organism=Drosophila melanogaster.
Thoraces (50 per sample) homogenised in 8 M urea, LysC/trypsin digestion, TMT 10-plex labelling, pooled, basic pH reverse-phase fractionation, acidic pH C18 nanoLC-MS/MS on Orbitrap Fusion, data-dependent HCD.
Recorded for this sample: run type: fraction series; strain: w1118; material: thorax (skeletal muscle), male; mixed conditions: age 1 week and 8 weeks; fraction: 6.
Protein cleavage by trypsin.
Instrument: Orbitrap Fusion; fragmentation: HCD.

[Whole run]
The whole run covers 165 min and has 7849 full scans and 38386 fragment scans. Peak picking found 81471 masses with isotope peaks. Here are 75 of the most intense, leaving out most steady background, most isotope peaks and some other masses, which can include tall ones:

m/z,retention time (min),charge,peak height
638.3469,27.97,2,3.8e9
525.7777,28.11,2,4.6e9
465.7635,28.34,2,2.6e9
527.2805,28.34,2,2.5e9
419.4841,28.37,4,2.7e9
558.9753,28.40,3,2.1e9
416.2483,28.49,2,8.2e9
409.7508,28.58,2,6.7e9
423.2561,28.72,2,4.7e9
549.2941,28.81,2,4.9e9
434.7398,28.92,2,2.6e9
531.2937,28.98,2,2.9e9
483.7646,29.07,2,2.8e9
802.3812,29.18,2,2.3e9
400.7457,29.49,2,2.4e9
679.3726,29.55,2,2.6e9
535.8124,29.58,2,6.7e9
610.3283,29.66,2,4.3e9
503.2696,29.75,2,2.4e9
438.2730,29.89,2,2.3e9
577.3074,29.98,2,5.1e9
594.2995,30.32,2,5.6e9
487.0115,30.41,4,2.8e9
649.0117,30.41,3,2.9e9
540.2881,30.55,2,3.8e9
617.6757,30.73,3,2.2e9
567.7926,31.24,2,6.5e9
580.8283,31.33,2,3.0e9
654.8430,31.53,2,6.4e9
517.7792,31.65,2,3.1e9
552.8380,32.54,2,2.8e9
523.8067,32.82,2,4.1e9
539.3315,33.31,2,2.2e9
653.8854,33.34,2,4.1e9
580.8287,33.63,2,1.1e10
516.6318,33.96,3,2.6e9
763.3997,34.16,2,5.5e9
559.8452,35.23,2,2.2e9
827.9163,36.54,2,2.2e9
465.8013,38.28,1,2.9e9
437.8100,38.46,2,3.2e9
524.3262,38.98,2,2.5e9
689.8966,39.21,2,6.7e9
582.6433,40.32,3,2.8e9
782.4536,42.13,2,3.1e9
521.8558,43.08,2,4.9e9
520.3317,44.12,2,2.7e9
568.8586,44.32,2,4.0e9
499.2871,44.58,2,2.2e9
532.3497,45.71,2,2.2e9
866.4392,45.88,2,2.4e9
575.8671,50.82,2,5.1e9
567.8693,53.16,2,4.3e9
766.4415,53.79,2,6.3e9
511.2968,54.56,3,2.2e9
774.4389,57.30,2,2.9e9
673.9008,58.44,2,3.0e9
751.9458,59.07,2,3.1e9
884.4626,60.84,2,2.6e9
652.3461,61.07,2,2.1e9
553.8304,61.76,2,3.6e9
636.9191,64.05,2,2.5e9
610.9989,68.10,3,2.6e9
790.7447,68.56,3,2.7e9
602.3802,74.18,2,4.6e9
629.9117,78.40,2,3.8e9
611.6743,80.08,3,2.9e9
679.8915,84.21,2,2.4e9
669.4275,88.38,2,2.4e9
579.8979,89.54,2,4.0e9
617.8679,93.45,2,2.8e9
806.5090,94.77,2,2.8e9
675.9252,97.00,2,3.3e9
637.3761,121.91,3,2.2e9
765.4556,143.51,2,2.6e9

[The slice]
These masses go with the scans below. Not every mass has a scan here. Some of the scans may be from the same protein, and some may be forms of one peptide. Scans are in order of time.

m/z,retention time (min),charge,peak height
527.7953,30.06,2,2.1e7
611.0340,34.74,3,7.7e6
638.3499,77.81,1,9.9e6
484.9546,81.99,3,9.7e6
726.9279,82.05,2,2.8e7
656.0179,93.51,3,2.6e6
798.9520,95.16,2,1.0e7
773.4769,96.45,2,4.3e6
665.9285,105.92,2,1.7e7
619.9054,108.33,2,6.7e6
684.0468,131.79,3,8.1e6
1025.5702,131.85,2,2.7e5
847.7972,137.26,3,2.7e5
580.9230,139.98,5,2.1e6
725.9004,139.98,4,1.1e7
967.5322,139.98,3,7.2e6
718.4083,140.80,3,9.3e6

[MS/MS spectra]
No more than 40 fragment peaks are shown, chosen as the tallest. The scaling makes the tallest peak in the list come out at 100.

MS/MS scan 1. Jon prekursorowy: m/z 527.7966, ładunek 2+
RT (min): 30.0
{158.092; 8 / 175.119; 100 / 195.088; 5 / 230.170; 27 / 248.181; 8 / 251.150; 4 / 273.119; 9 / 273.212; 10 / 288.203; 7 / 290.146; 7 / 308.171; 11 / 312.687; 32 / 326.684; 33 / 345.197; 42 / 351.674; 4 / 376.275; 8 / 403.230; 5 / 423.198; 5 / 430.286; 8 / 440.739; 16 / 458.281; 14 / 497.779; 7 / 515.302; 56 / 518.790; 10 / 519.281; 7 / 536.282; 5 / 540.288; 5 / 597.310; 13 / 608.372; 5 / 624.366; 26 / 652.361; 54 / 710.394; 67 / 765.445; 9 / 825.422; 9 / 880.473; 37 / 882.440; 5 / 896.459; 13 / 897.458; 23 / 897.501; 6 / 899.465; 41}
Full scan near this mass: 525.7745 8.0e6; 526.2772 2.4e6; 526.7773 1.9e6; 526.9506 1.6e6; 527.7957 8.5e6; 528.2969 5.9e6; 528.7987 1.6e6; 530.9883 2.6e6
Proposed sequence: (tmt)-DLGHIDR
Match probability: 0.99
From: Leucine-rich PPR motif-containing protein, mitochondrial (bsf, Q9VJ86)
Explained peaks: 158.092 (y_1-NH3+) | 175.119 (y_1+) | 195.088 (internal-GH) | 230.170 (intact tag) | 251.150 (internal-HI) | 273.119 (y_2-NH3+) | 290.146 (y_2+) | 308.171 (internal-LGH) | 326.684 (b_4++) | 345.197 (b_1+) | 403.230 (y_3+) | 423.198 (internal-GHID) | 430.286 (a_2+) | 440.739 (b_6++) | 458.281 (b_2+) | 515.302 (b_3+) | 518.790 (prec-H2O++) | 519.281 (prec-NH3++) | 540.288 (y_4+) | 597.310 (y_5+) | 624.366 (a_4+) | 652.361 (b_4+) | 710.394 (y_6+) | 765.445 (b_5+) | 880.473 (b_6+)

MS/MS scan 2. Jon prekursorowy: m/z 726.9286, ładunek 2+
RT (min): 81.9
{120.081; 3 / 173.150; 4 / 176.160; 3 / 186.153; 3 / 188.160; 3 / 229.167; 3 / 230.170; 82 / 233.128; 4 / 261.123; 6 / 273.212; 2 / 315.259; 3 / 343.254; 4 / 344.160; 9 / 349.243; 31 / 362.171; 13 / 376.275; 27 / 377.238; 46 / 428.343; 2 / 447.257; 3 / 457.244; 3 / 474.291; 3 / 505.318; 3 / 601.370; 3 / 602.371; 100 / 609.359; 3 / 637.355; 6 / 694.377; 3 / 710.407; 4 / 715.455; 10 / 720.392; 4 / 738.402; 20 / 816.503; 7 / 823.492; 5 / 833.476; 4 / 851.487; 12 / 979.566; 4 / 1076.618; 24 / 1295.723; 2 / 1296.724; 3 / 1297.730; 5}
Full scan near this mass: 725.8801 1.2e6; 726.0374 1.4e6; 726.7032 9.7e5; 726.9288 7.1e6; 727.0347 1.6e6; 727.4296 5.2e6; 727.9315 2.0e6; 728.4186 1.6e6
Proposed sequence: (tmt)-FPYTIPEK(tmt)
Match probability: 0.99
From: Leucine-rich PPR motif-containing protein, mitochondrial (bsf, Q9VJ86)
Explained peaks: 120.081 (imm F) | 230.170 (intact tag) | 233.128 (internal-PY-CO) | 261.123 (internal-PY) | 344.160 (internal-PYT-H2O) | 349.243 (a_1+) | 362.171 (internal-PYT) | 376.275 (y_1+) | 377.238 (b_1+) | 474.291 (b_2+) | 505.318 (y_2+) | 602.371 (y_3+) | 609.359 (a_3+) | 637.355 (b_3+) | 710.407 (a_4+) | 715.455 (y_4+) | 720.392 (b_4-H2O+) | 738.402 (b_4+) | 816.503 (y_5+) | 823.492 (a_5+) | 833.476 (b_5-H2O+) | 851.487 (b_5+) | 979.566 (y_6+) | 1076.618 (y_7+)

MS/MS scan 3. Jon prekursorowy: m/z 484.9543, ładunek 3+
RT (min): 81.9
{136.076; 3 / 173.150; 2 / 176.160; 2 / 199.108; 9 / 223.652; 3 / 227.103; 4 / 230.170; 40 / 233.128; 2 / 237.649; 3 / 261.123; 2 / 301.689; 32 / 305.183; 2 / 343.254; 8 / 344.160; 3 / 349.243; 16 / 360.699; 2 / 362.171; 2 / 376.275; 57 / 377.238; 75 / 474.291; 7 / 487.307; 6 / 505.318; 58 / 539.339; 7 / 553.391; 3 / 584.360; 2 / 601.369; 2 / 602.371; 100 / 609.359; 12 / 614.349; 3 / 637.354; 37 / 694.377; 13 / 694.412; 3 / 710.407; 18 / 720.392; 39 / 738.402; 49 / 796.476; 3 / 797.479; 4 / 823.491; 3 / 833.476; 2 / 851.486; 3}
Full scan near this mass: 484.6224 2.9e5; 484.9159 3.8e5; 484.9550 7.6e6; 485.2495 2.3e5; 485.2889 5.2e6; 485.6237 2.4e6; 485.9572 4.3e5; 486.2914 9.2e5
Same neutral mass as scan 2, at another charge and at about the same time. Recurring here: that scan's b_1+, b_2+, b_3+, b_4+, b_5+, y_1+, y_2+ and y_3+.
Proposed sequence: (tmt)-FPYTIPEK(tmt)
Match probability: 0.99
From: Leucine-rich PPR motif-containing protein, mitochondrial (bsf, Q9VJ86)
Explained peaks: 136.076 (imm Y) | 199.108 (internal-PE-CO) | 227.103 (internal-PE) | 230.170 (intact tag) | 233.128 (internal-PY-CO) | 261.123 (internal-PY) | 301.689 (y_3++) | 344.160 (internal-PYT-H2O) | 349.243 (a_1+) | 362.171 (internal-PYT) | 376.275 (y_1+) | 377.238 (b_1+) | 474.291 (b_2+) | 487.307 (y_2-H2O+) | 505.318 (y_2+) | 584.360 (y_3-H2O+) | 602.371 (y_3+) | 609.359 (a_3+) | 637.354 (b_3+) | 710.407 (a_4+) | 720.392 (b_4-H2O+) | 738.402 (b_4+) | 823.491 (a_5+) | 833.476 (b_5-H2O+) | 851.486 (b_5+)

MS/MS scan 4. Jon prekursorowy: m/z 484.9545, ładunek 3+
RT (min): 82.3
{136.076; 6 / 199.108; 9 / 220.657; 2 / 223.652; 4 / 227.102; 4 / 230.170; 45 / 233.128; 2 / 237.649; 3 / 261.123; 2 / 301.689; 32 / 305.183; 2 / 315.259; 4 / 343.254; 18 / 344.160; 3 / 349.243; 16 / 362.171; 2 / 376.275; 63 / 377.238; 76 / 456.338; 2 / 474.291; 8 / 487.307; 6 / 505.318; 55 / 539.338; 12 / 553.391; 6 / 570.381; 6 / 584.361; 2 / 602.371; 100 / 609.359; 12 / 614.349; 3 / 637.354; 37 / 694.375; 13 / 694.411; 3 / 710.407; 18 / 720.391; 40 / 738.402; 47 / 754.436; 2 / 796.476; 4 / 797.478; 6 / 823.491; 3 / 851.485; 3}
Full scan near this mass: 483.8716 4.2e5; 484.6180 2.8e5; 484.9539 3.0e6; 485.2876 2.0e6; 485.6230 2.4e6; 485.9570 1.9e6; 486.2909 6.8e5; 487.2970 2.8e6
The same precursor as scan 3 and at about the same time. Recurring here: scan 3's b_2+, b_3+, b_4+, b_5+, y_1+, y_2+, y_3+ and y_3++.
Proposed sequence: (tmt)-FPYTIPEK(tmt)
Match probability: 0.99
From: Leucine-rich PPR motif-containing protein, mitochondrial (bsf, Q9VJ86)
Explained peaks: 136.076 (imm Y) | 199.108 (internal-PE-CO) | 227.102 (internal-PE) | 230.170 (intact tag) | 233.128 (internal-PY-CO) | 261.123 (internal-PY) | 301.689 (y_3++) | 344.160 (internal-PYT-H2O) | 349.243 (a_1+) | 362.171 (internal-PYT) | 376.275 (y_1+) | 377.238 (b_1+) | 474.291 (b_2+) | 487.307 (y_2-H2O+) | 505.318 (y_2+) | 584.361 (y_3-H2O+) | 602.371 (y_3+) | 609.359 (a_3+) | 637.354 (b_3+) | 710.407 (a_4+) | 720.391 (b_4-H2O+) | 738.402 (b_4+) | 823.491 (a_5+) | 851.485 (b_5+)

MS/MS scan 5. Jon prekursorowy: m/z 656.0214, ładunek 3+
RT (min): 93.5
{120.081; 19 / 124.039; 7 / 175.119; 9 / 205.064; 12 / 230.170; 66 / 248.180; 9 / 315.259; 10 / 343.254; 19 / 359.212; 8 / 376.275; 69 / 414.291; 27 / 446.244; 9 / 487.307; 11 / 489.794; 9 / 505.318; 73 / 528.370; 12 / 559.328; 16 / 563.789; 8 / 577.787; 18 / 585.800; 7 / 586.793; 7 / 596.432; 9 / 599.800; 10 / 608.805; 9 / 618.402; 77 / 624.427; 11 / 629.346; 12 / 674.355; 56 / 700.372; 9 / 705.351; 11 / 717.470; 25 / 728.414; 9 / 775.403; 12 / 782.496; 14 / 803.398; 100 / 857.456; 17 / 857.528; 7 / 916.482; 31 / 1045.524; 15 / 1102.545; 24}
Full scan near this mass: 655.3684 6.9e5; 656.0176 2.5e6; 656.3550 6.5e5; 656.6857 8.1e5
Proposed sequence: (tmt)-ESLDELEGM(ox)VLEK(tmt)
Match probability: 0.99
From: Insulin-degrading enzyme (Ide, P22817)
Explained peaks: 205.064 (internal-GM(ox)) | 230.170 (intact tag) | 359.212 (b_1+) | 376.275 (y_1+) | 446.244 (b_2+) | 487.307 (y_2-H2O+) | 505.318 (y_2+) | 559.328 (b_3+) | 618.402 (y_3+) | 674.355 (b_4+) | 717.470 (y_4+) | 775.403 (a_5+) | 803.398 (b_5+) | 857.528 (y_6-CH4SO+) | 916.482 (b_6+) | 1045.524 (b_7+) | 1102.545 (b_8+)

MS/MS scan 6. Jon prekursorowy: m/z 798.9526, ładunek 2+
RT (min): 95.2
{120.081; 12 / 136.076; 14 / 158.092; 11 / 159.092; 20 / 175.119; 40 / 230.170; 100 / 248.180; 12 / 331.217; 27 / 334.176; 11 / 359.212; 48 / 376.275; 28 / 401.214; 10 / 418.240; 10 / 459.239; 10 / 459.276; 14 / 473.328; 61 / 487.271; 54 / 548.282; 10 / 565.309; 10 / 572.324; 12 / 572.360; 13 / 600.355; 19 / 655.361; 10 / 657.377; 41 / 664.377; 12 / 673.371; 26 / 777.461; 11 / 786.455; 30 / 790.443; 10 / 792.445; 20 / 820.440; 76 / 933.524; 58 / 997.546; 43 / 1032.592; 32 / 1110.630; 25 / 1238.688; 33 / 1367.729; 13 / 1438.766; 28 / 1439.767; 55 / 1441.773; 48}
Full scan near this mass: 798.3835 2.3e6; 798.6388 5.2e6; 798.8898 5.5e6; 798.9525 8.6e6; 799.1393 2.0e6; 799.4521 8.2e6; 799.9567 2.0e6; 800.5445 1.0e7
Proposed sequence: (tmt)-EQLGYIVFSGVR
Match probability: 0.99
From: Insulin-degrading enzyme (Ide, P22817)
Explained peaks: 120.081 (imm F) | 136.076 (imm Y) | 158.092 (y_1-NH3+) | 175.119 (y_1+) | 230.170 (intact tag) | 331.217 (a_1+) | 334.176 (internal-LGY) | 359.212 (b_1+) | 401.214 (y_4-NH3+) | 418.240 (y_4+) | 459.276 (a_2+) | 487.271 (b_2+) | 548.282 (y_5-NH3+) | 565.309 (y_5+) | 572.360 (a_3+) | 600.355 (b_3+) | 657.377 (b_4+) | 664.377 (y_6+) | 777.461 (y_7+) | 790.443 (prec-NH3++) | 792.445 (a_5+) | 820.440 (b_5+) | 933.524 (b_6+) | 997.546 (y_9+) | 1032.592 (b_7+) | 1110.630 (y_10+) | 1238.688 (y_11+)

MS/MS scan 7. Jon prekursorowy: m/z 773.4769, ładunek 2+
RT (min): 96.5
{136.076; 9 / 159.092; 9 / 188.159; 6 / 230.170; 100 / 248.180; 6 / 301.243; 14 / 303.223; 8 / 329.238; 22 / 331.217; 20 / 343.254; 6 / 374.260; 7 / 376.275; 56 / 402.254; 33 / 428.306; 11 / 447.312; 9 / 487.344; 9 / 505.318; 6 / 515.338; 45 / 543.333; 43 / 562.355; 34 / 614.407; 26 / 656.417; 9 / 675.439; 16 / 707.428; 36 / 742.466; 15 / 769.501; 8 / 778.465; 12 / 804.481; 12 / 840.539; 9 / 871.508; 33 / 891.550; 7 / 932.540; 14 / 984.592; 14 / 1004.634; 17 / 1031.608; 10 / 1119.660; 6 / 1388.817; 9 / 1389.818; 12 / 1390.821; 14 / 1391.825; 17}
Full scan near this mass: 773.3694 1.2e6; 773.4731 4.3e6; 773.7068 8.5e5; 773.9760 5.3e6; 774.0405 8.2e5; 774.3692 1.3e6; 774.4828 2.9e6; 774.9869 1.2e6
Proposed sequence: (tmt)-TALVQEIWK(tmt)
Match probability: 0.99
From: Leucine-rich PPR motif-containing protein, mitochondrial (bsf, Q9VJ86)
Explained peaks: 159.092 (imm W) | 230.170 (intact tag) | 303.223 (a_1+) | 331.217 (b_1+) | 374.260 (a_2+) | 376.275 (y_1+) | 402.254 (b_2+) | 487.344 (a_3+) | 515.338 (b_3+) | 562.355 (y_2+) | 614.407 (b_4+) | 675.439 (y_3+) | 742.466 (b_5+) | 804.481 (y_4+) | 871.508 (b_6+) | 932.540 (y_5+) | 984.592 (b_7+) | 1031.608 (y_6+)
Likely co-fragmented peptide: (tmt)-VVDLLAPYAK(tmt), 2+, precursor 773.98. Ions: 428.306 (b_2+) | 447.312 (y_2+) | 543.333 (b_3+) | 656.417 (b_4+) | 707.428 (y_4+) | 769.501 (b_5+) | 778.465 (y_5+) | 840.539 (b_6+) | 891.550 (y_6+) | 1004.634 (y_7+) | 1119.660 (y_8+)

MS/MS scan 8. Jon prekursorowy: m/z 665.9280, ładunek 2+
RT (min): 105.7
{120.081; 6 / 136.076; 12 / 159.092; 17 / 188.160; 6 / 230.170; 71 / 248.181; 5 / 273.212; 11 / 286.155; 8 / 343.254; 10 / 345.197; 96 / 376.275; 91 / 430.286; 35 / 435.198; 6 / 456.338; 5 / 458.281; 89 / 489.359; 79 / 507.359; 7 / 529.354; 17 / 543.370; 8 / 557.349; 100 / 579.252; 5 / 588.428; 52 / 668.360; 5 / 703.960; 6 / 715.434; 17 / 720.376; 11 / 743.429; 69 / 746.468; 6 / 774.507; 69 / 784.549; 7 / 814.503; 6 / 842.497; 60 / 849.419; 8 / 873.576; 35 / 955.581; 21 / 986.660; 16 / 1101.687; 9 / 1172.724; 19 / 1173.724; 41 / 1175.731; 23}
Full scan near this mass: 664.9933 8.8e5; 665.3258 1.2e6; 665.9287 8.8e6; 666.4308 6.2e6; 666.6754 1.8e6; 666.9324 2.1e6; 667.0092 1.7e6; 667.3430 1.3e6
Proposed sequence: (tmt)-DIVWVIK(tmt)
Match probability: 0.99
From: Dihydroorotate dehydrogenase (quinone), mitochondrial (Dhod, P32748)
Explained peaks: 159.092 (imm W) | 230.170 (intact tag) | 286.155 (internal-VW) | 345.197 (b_1+) | 376.275 (y_1+) | 430.286 (a_2+) | 458.281 (b_2+) | 489.359 (y_2+) | 529.354 (a_3+) | 557.349 (b_3+) | 588.428 (y_3+) | 715.434 (a_4+) | 743.429 (b_4+) | 774.507 (y_4+) | 814.503 (a_5+) | 842.497 (b_5+) | 873.576 (y_5+) | 955.581 (b_6+) | 986.660 (y_6+)

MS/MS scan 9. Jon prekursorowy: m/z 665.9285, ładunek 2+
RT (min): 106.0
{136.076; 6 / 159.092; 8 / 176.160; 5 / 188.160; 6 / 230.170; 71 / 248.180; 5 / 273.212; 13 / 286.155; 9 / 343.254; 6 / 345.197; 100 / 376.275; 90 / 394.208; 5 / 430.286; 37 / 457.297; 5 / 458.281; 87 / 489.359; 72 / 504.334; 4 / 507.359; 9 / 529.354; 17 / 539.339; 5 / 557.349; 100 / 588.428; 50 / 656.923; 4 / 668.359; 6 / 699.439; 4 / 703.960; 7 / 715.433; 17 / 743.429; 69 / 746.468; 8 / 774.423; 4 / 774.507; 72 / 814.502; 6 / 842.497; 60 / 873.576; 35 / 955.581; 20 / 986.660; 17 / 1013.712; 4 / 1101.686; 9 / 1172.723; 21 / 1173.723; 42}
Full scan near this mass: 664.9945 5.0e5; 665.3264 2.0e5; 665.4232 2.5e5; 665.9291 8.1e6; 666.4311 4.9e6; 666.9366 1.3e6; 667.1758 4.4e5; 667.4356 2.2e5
Same precursor as scan 8 and at about the same time. Recurring here: scan 8's b_5+, b_6+, y_1+, y_2+, y_3+, y_4+, y_5+ and y_6+.
Proposed sequence: (tmt)-DIVWVIK(tmt)
Match probability: 0.99
From: Dihydroorotate dehydrogenase (quinone), mitochondrial (Dhod, P32748)
Explained peaks: 159.092 (imm W) | 230.170 (intact tag) | 286.155 (internal-VW) | 345.197 (b_1+) | 376.275 (y_1+) | 430.286 (a_2+) | 458.281 (b_2+) | 489.359 (y_2+) | 529.354 (a_3+) | 539.339 (b_3-H2O+) | 557.349 (b_3+) | 588.428 (y_3+) | 656.923 (prec-H2O++) | 715.433 (a_4+) | 743.429 (b_4+) | 774.507 (y_4+) | 814.502 (a_5+) | 842.497 (b_5+) | 873.576 (y_5+) | 955.581 (b_6+) | 986.660 (y_6+)

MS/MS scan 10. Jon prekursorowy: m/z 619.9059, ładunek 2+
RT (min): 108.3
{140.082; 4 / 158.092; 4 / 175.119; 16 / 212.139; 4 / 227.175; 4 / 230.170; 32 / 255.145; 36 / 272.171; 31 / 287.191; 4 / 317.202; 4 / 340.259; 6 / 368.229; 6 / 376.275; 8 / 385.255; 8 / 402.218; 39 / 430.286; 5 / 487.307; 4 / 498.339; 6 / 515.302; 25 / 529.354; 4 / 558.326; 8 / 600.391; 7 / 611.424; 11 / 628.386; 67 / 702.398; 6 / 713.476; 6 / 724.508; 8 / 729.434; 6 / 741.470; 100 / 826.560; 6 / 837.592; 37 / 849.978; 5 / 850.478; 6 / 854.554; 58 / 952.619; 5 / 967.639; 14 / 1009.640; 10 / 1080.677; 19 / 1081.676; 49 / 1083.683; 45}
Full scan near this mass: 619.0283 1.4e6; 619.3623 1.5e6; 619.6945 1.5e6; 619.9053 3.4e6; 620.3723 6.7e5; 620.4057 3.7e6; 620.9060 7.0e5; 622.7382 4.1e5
Proposed sequence: (tmt)-GDLILIIPR
Match probability: 0.99
From: Unconventional myosin IC (Myo61F, Q23979)
Explained peaks: 158.092 (y_1-NH3+) | 175.119 (y_1+) | 227.175 (internal-LI) | 230.170 (intact tag) | 255.145 (y_2-NH3+) | 272.171 (y_2+) | 287.191 (b_1+) | 340.259 (internal-LIL) | 368.229 (y_3-NH3+) | 385.255 (y_3+) | 402.218 (b_2+) | 487.307 (a_3+) | 498.339 (y_4+) | 515.302 (b_3+) | 600.391 (a_4+) | 611.424 (y_5+) | 628.386 (b_4+) | 713.476 (a_5+) | 724.508 (y_6+) | 741.470 (b_5+) | 826.560 (a_6+) | 837.592 (y_7+) | 854.554 (b_6+) | 952.619 (y_8+) | 967.639 (b_7+)

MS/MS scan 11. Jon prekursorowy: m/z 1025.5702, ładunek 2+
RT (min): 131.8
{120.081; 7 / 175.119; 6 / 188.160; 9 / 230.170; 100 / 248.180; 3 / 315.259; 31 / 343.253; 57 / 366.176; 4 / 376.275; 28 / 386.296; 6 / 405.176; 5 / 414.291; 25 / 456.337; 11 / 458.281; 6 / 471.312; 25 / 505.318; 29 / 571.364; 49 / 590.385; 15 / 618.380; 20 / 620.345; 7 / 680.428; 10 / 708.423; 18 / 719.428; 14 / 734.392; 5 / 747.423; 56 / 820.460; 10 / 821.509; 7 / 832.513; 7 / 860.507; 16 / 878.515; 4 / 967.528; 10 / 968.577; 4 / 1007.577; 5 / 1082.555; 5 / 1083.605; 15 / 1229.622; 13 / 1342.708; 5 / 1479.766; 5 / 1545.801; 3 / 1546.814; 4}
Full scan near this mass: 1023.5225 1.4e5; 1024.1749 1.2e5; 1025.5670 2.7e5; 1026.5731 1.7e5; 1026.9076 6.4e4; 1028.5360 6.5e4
Proposed sequence: (tmt)-LLDHLFDFSIDEK(tmt)
Match probability: 0.99
From: Insulin-degrading enzyme (Ide, P22817)
Explained peaks: 120.081 (imm F) | 230.170 (intact tag) | 315.259 (a_1+) | 343.253 (b_1+) | 366.176 (internal-LDH) | 376.275 (y_1+) | 456.337 (b_2+) | 505.318 (y_2+) | 571.364 (b_3+) | 620.345 (y_3+) | 680.428 (a_4+) | 708.423 (b_4+) | 820.460 (y_5+) | 821.509 (b_5+) | 967.528 (y_6+) | 968.577 (b_6+) | 1082.555 (y_7+) | 1083.605 (b_7+) | 1229.622 (y_8+) | 1342.708 (y_9+) | 1479.766 (y_10+) | 1545.801 (b_11+) | 1546.814 (b_11+ M+1)

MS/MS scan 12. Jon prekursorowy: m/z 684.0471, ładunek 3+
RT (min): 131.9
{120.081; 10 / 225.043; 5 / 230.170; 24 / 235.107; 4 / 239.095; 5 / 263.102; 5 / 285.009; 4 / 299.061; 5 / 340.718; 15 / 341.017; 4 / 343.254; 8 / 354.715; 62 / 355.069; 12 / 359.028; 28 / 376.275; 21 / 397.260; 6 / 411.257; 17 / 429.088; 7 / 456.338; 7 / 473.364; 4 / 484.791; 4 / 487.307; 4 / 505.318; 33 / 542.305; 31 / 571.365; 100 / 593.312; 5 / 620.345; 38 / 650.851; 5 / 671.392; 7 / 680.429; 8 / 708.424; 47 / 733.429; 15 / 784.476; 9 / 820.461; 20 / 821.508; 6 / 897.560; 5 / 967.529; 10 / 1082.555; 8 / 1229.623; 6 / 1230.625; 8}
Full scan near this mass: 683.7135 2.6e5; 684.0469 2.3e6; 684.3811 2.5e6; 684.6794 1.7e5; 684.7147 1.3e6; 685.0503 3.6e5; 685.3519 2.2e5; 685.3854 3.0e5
The same neutral mass as scan 11, at another charge and at about the same time. Shared peaks include that scan's b_5+, y_1+, y_2+, y_3+, y_5+, y_6+, y_7+ and y_8+.
Proposed sequence: (tmt)-LLDHLFDFSIDEK(tmt)
Match probability: 0.99
From: Insulin-degrading enzyme (Ide, P22817)
Explained peaks: 120.081 (imm F) | 230.170 (intact tag) | 235.107 (internal-FS) | 263.102 (internal-FD) | 343.254 (b_1+) | 354.715 (b_4++) | 376.275 (y_1+) | 411.257 (b_5++) | 456.338 (b_2+) | 484.791 (b_6++) | 487.307 (y_2-H2O+) | 505.318 (y_2+) | 542.305 (b_7++) | 571.365 (b_3+) | 620.345 (y_3+) | 680.429 (a_4+) | 708.424 (b_4+) | 733.429 (y_4+) | 820.461 (y_5+) | 821.508 (b_5+) | 967.529 (y_6+) | 1082.555 (y_7+) | 1229.623 (y_8+) | 1230.625 (y_8+ M+1)

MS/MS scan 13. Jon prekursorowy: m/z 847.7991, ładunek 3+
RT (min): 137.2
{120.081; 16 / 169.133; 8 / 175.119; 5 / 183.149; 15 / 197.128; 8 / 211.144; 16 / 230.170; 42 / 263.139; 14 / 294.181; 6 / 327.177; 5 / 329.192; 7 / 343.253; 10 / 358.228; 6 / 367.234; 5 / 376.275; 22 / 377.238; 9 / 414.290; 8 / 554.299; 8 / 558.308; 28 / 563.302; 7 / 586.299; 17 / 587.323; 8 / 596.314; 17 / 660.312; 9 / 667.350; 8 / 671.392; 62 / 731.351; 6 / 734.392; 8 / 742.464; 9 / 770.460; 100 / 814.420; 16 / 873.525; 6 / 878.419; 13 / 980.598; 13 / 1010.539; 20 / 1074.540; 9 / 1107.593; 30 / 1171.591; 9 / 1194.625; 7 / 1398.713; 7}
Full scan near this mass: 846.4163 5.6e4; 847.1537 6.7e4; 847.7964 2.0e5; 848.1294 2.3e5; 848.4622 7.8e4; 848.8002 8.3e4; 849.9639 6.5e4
Proposed sequence: (tmt)-QAELVPLVGFSPPVFAPSM(ox)PGR
Match probability: 0.99
From: Hadley, isoform B (hdly, A8JR58)
Explained peaks: 120.081 (imm F) | 169.133 (internal-VP-CO) | 175.119 (y_1+) | 183.149 (internal-PL-CO) | 197.128 (internal-VP) | 211.144 (internal-PL) | 230.170 (intact tag) | 294.181 (internal-PPV) | 329.192 (y_3+) | 358.228 (b_1+) | 367.234 (internal-PLVG) | 554.299 (y_11-CH4SO++) | 558.308 (b_3+) | 586.299 (y_11++) | 596.314 (y_6-CH4SO+) | 660.312 (y_6+) | 667.350 (y_7-CH4SO+) | 671.392 (b_4+) | 731.351 (y_7+) | 742.464 (a_5+) | 770.460 (b_5+) | 814.420 (y_8-CH4SO+) | 878.419 (y_8+) | 980.598 (b_7+) | 1010.539 (y_10-CH4SO+) | 1074.540 (y_10+) | 1107.593 (y_11-CH4SO+) | 1171.591 (y_11+) | 1194.625 (y_12-CH4SO+) | 1398.713 (y_14-CH4SO+)

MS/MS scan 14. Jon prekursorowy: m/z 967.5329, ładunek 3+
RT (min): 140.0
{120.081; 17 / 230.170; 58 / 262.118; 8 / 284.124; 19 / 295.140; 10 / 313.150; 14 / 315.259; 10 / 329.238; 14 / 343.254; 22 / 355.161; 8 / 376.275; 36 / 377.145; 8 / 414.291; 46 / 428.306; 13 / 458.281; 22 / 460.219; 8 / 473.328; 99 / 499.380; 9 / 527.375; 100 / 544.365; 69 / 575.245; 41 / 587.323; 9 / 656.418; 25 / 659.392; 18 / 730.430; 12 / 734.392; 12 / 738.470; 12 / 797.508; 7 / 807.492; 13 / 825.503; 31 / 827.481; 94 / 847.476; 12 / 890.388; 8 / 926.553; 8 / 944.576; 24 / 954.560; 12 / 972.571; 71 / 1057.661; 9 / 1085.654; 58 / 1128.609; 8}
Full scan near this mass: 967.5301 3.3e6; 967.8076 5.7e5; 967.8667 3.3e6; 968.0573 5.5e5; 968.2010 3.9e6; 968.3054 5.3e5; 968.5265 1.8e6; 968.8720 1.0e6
Proposed sequence: (tmt)-LALPNSFIPTNFDISDVPADAPK(tmt)
Match probability: 0.99
From: Insulin-degrading enzyme (Ide, P22817)
Explained peaks: 120.081 (imm F) | 230.170 (intact tag) | 262.118 (internal-NF) | 284.124 (internal-PAD) | 295.140 (internal-PTN-H2O) | 313.150 (internal-PTN) | 315.259 (a_1+) | 343.254 (b_1+) | 355.161 (internal-PADA) | 376.275 (y_1+) | 377.145 (internal-NFD) | 414.291 (b_2+) | 460.219 (internal-PTNF) | 473.328 (y_2+) | 499.380 (a_3+) | 527.375 (b_3+) | 544.365 (y_3+) | 575.245 (internal-PTNFD) | 659.392 (y_4+) | 730.430 (y_5+) | 738.470 (b_5+) | 797.508 (a_6+) | 807.492 (b_6-H2O+) | 825.503 (b_6+) | 827.481 (y_6+) | 926.553 (y_7+) | 944.576 (a_7+) | 954.560 (b_7-H2O+) | 972.571 (b_7+) | 1057.661 (a_8+) | 1085.654 (b_8+) | 1128.609 (y_9+)

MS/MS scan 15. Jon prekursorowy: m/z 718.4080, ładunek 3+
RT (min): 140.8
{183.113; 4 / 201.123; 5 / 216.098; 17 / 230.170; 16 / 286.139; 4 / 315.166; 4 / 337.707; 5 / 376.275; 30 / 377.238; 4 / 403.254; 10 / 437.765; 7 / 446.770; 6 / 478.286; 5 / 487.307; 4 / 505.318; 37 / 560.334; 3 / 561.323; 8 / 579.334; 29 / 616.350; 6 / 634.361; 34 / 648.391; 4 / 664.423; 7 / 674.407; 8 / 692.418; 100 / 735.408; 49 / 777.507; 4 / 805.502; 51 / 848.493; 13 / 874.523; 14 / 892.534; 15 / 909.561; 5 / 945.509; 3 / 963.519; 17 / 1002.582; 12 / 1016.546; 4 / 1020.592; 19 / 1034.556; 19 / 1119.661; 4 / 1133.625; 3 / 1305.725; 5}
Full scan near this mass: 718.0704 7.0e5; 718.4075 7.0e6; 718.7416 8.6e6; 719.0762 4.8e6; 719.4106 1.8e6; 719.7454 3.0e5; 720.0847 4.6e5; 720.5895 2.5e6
Proposed sequence: (tmt)-FTTLISQVADLTEEK(tmt)
Match probability: 0.99
From: RE72291p (GM130, Q8IGK8)
Explained peaks: 183.113 (internal-IS-H2O) | 201.123 (internal-IS) | 216.098 (internal-SQ) | 230.170 (intact tag) | 286.139 (internal-VAD) | 315.166 (internal-SQV) | 376.275 (y_1+) | 377.238 (b_1+) | 478.286 (b_2+) | 487.307 (y_2-H2O+) | 505.318 (y_2+) | 561.323 (b_3-H2O+) | 579.334 (b_3+) | 616.350 (y_3-H2O+) | 634.361 (y_3+) | 664.423 (a_4+) | 674.407 (b_4-H2O+) | 692.418 (b_4+) | 735.408 (y_4+) | 777.507 (a_5+) | 805.502 (b_5+) | 848.493 (y_5+) | 874.523 (b_6-H2O+) | 892.534 (b_6+) | 945.509 (y_6-H2O+) | 963.519 (y_6+) | 1002.582 (b_7-H2O+) | 1016.546 (y_7-H2O+) | 1020.592 (b_7+) | 1034.556 (y_7+) | 1119.661 (b_8+) | 1133.625 (y_8+) | 1305.725 (b_10+)

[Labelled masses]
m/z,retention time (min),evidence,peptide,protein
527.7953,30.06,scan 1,(tmt)-DLGHIDR,bsf
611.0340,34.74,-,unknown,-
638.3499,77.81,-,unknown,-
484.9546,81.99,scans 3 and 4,(tmt)-FPYTIPEK(tmt),bsf
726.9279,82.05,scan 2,(tmt)-FPYTIPEK(tmt),bsf
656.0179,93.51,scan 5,(tmt)-ESLDELEGM(ox)VLEK(tmt),Ide
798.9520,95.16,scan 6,(tmt)-EQLGYIVFSGVR,Ide
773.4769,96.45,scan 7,(tmt)-TALVQEIWK(tmt),bsf
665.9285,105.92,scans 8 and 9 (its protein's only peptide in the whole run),(tmt)-DIVWVIK(tmt),Dhod (rests on one peptide)
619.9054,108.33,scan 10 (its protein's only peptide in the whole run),(tmt)-GDLILIIPR,Myo61F (rests on one peptide)
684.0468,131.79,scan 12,(tmt)-LLDHLFDFSIDEK(tmt),Ide
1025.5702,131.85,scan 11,(tmt)-LLDHLFDFSIDEK(tmt),Ide
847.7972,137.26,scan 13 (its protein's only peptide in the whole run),(tmt)-QAELVPLVGFSPPVFAPSM(ox)PGR,hdly (rests on one peptide)
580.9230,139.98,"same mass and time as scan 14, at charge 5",(tmt)-LALPNSFIPTNFDISDVPADAPK(tmt),Ide
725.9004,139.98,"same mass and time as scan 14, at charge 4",(tmt)-LALPNSFIPTNFDISDVPADAPK(tmt),Ide
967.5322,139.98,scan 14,(tmt)-LALPNSFIPTNFDISDVPADAPK(tmt),Ide
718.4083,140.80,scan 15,(tmt)-FTTLISQVADLTEEK(tmt),GM130

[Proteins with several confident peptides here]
- Scans 1, 2, 3, 4 and 7: 3 peptides of Leucine-rich PPR motif-containing protein, mitochondrial (bsf, Q9VJ86). These scans cover residues 121-129, 951-957 and 1369-1376 of its 1412 residues.
- Scans 5, 6, 11, 12 and 14: 4 peptides of Insulin-degrading enzyme (Ide, P22817). These scans cover residues 235-247, 497-519, 618-630 and 801-812 of its 990 residues.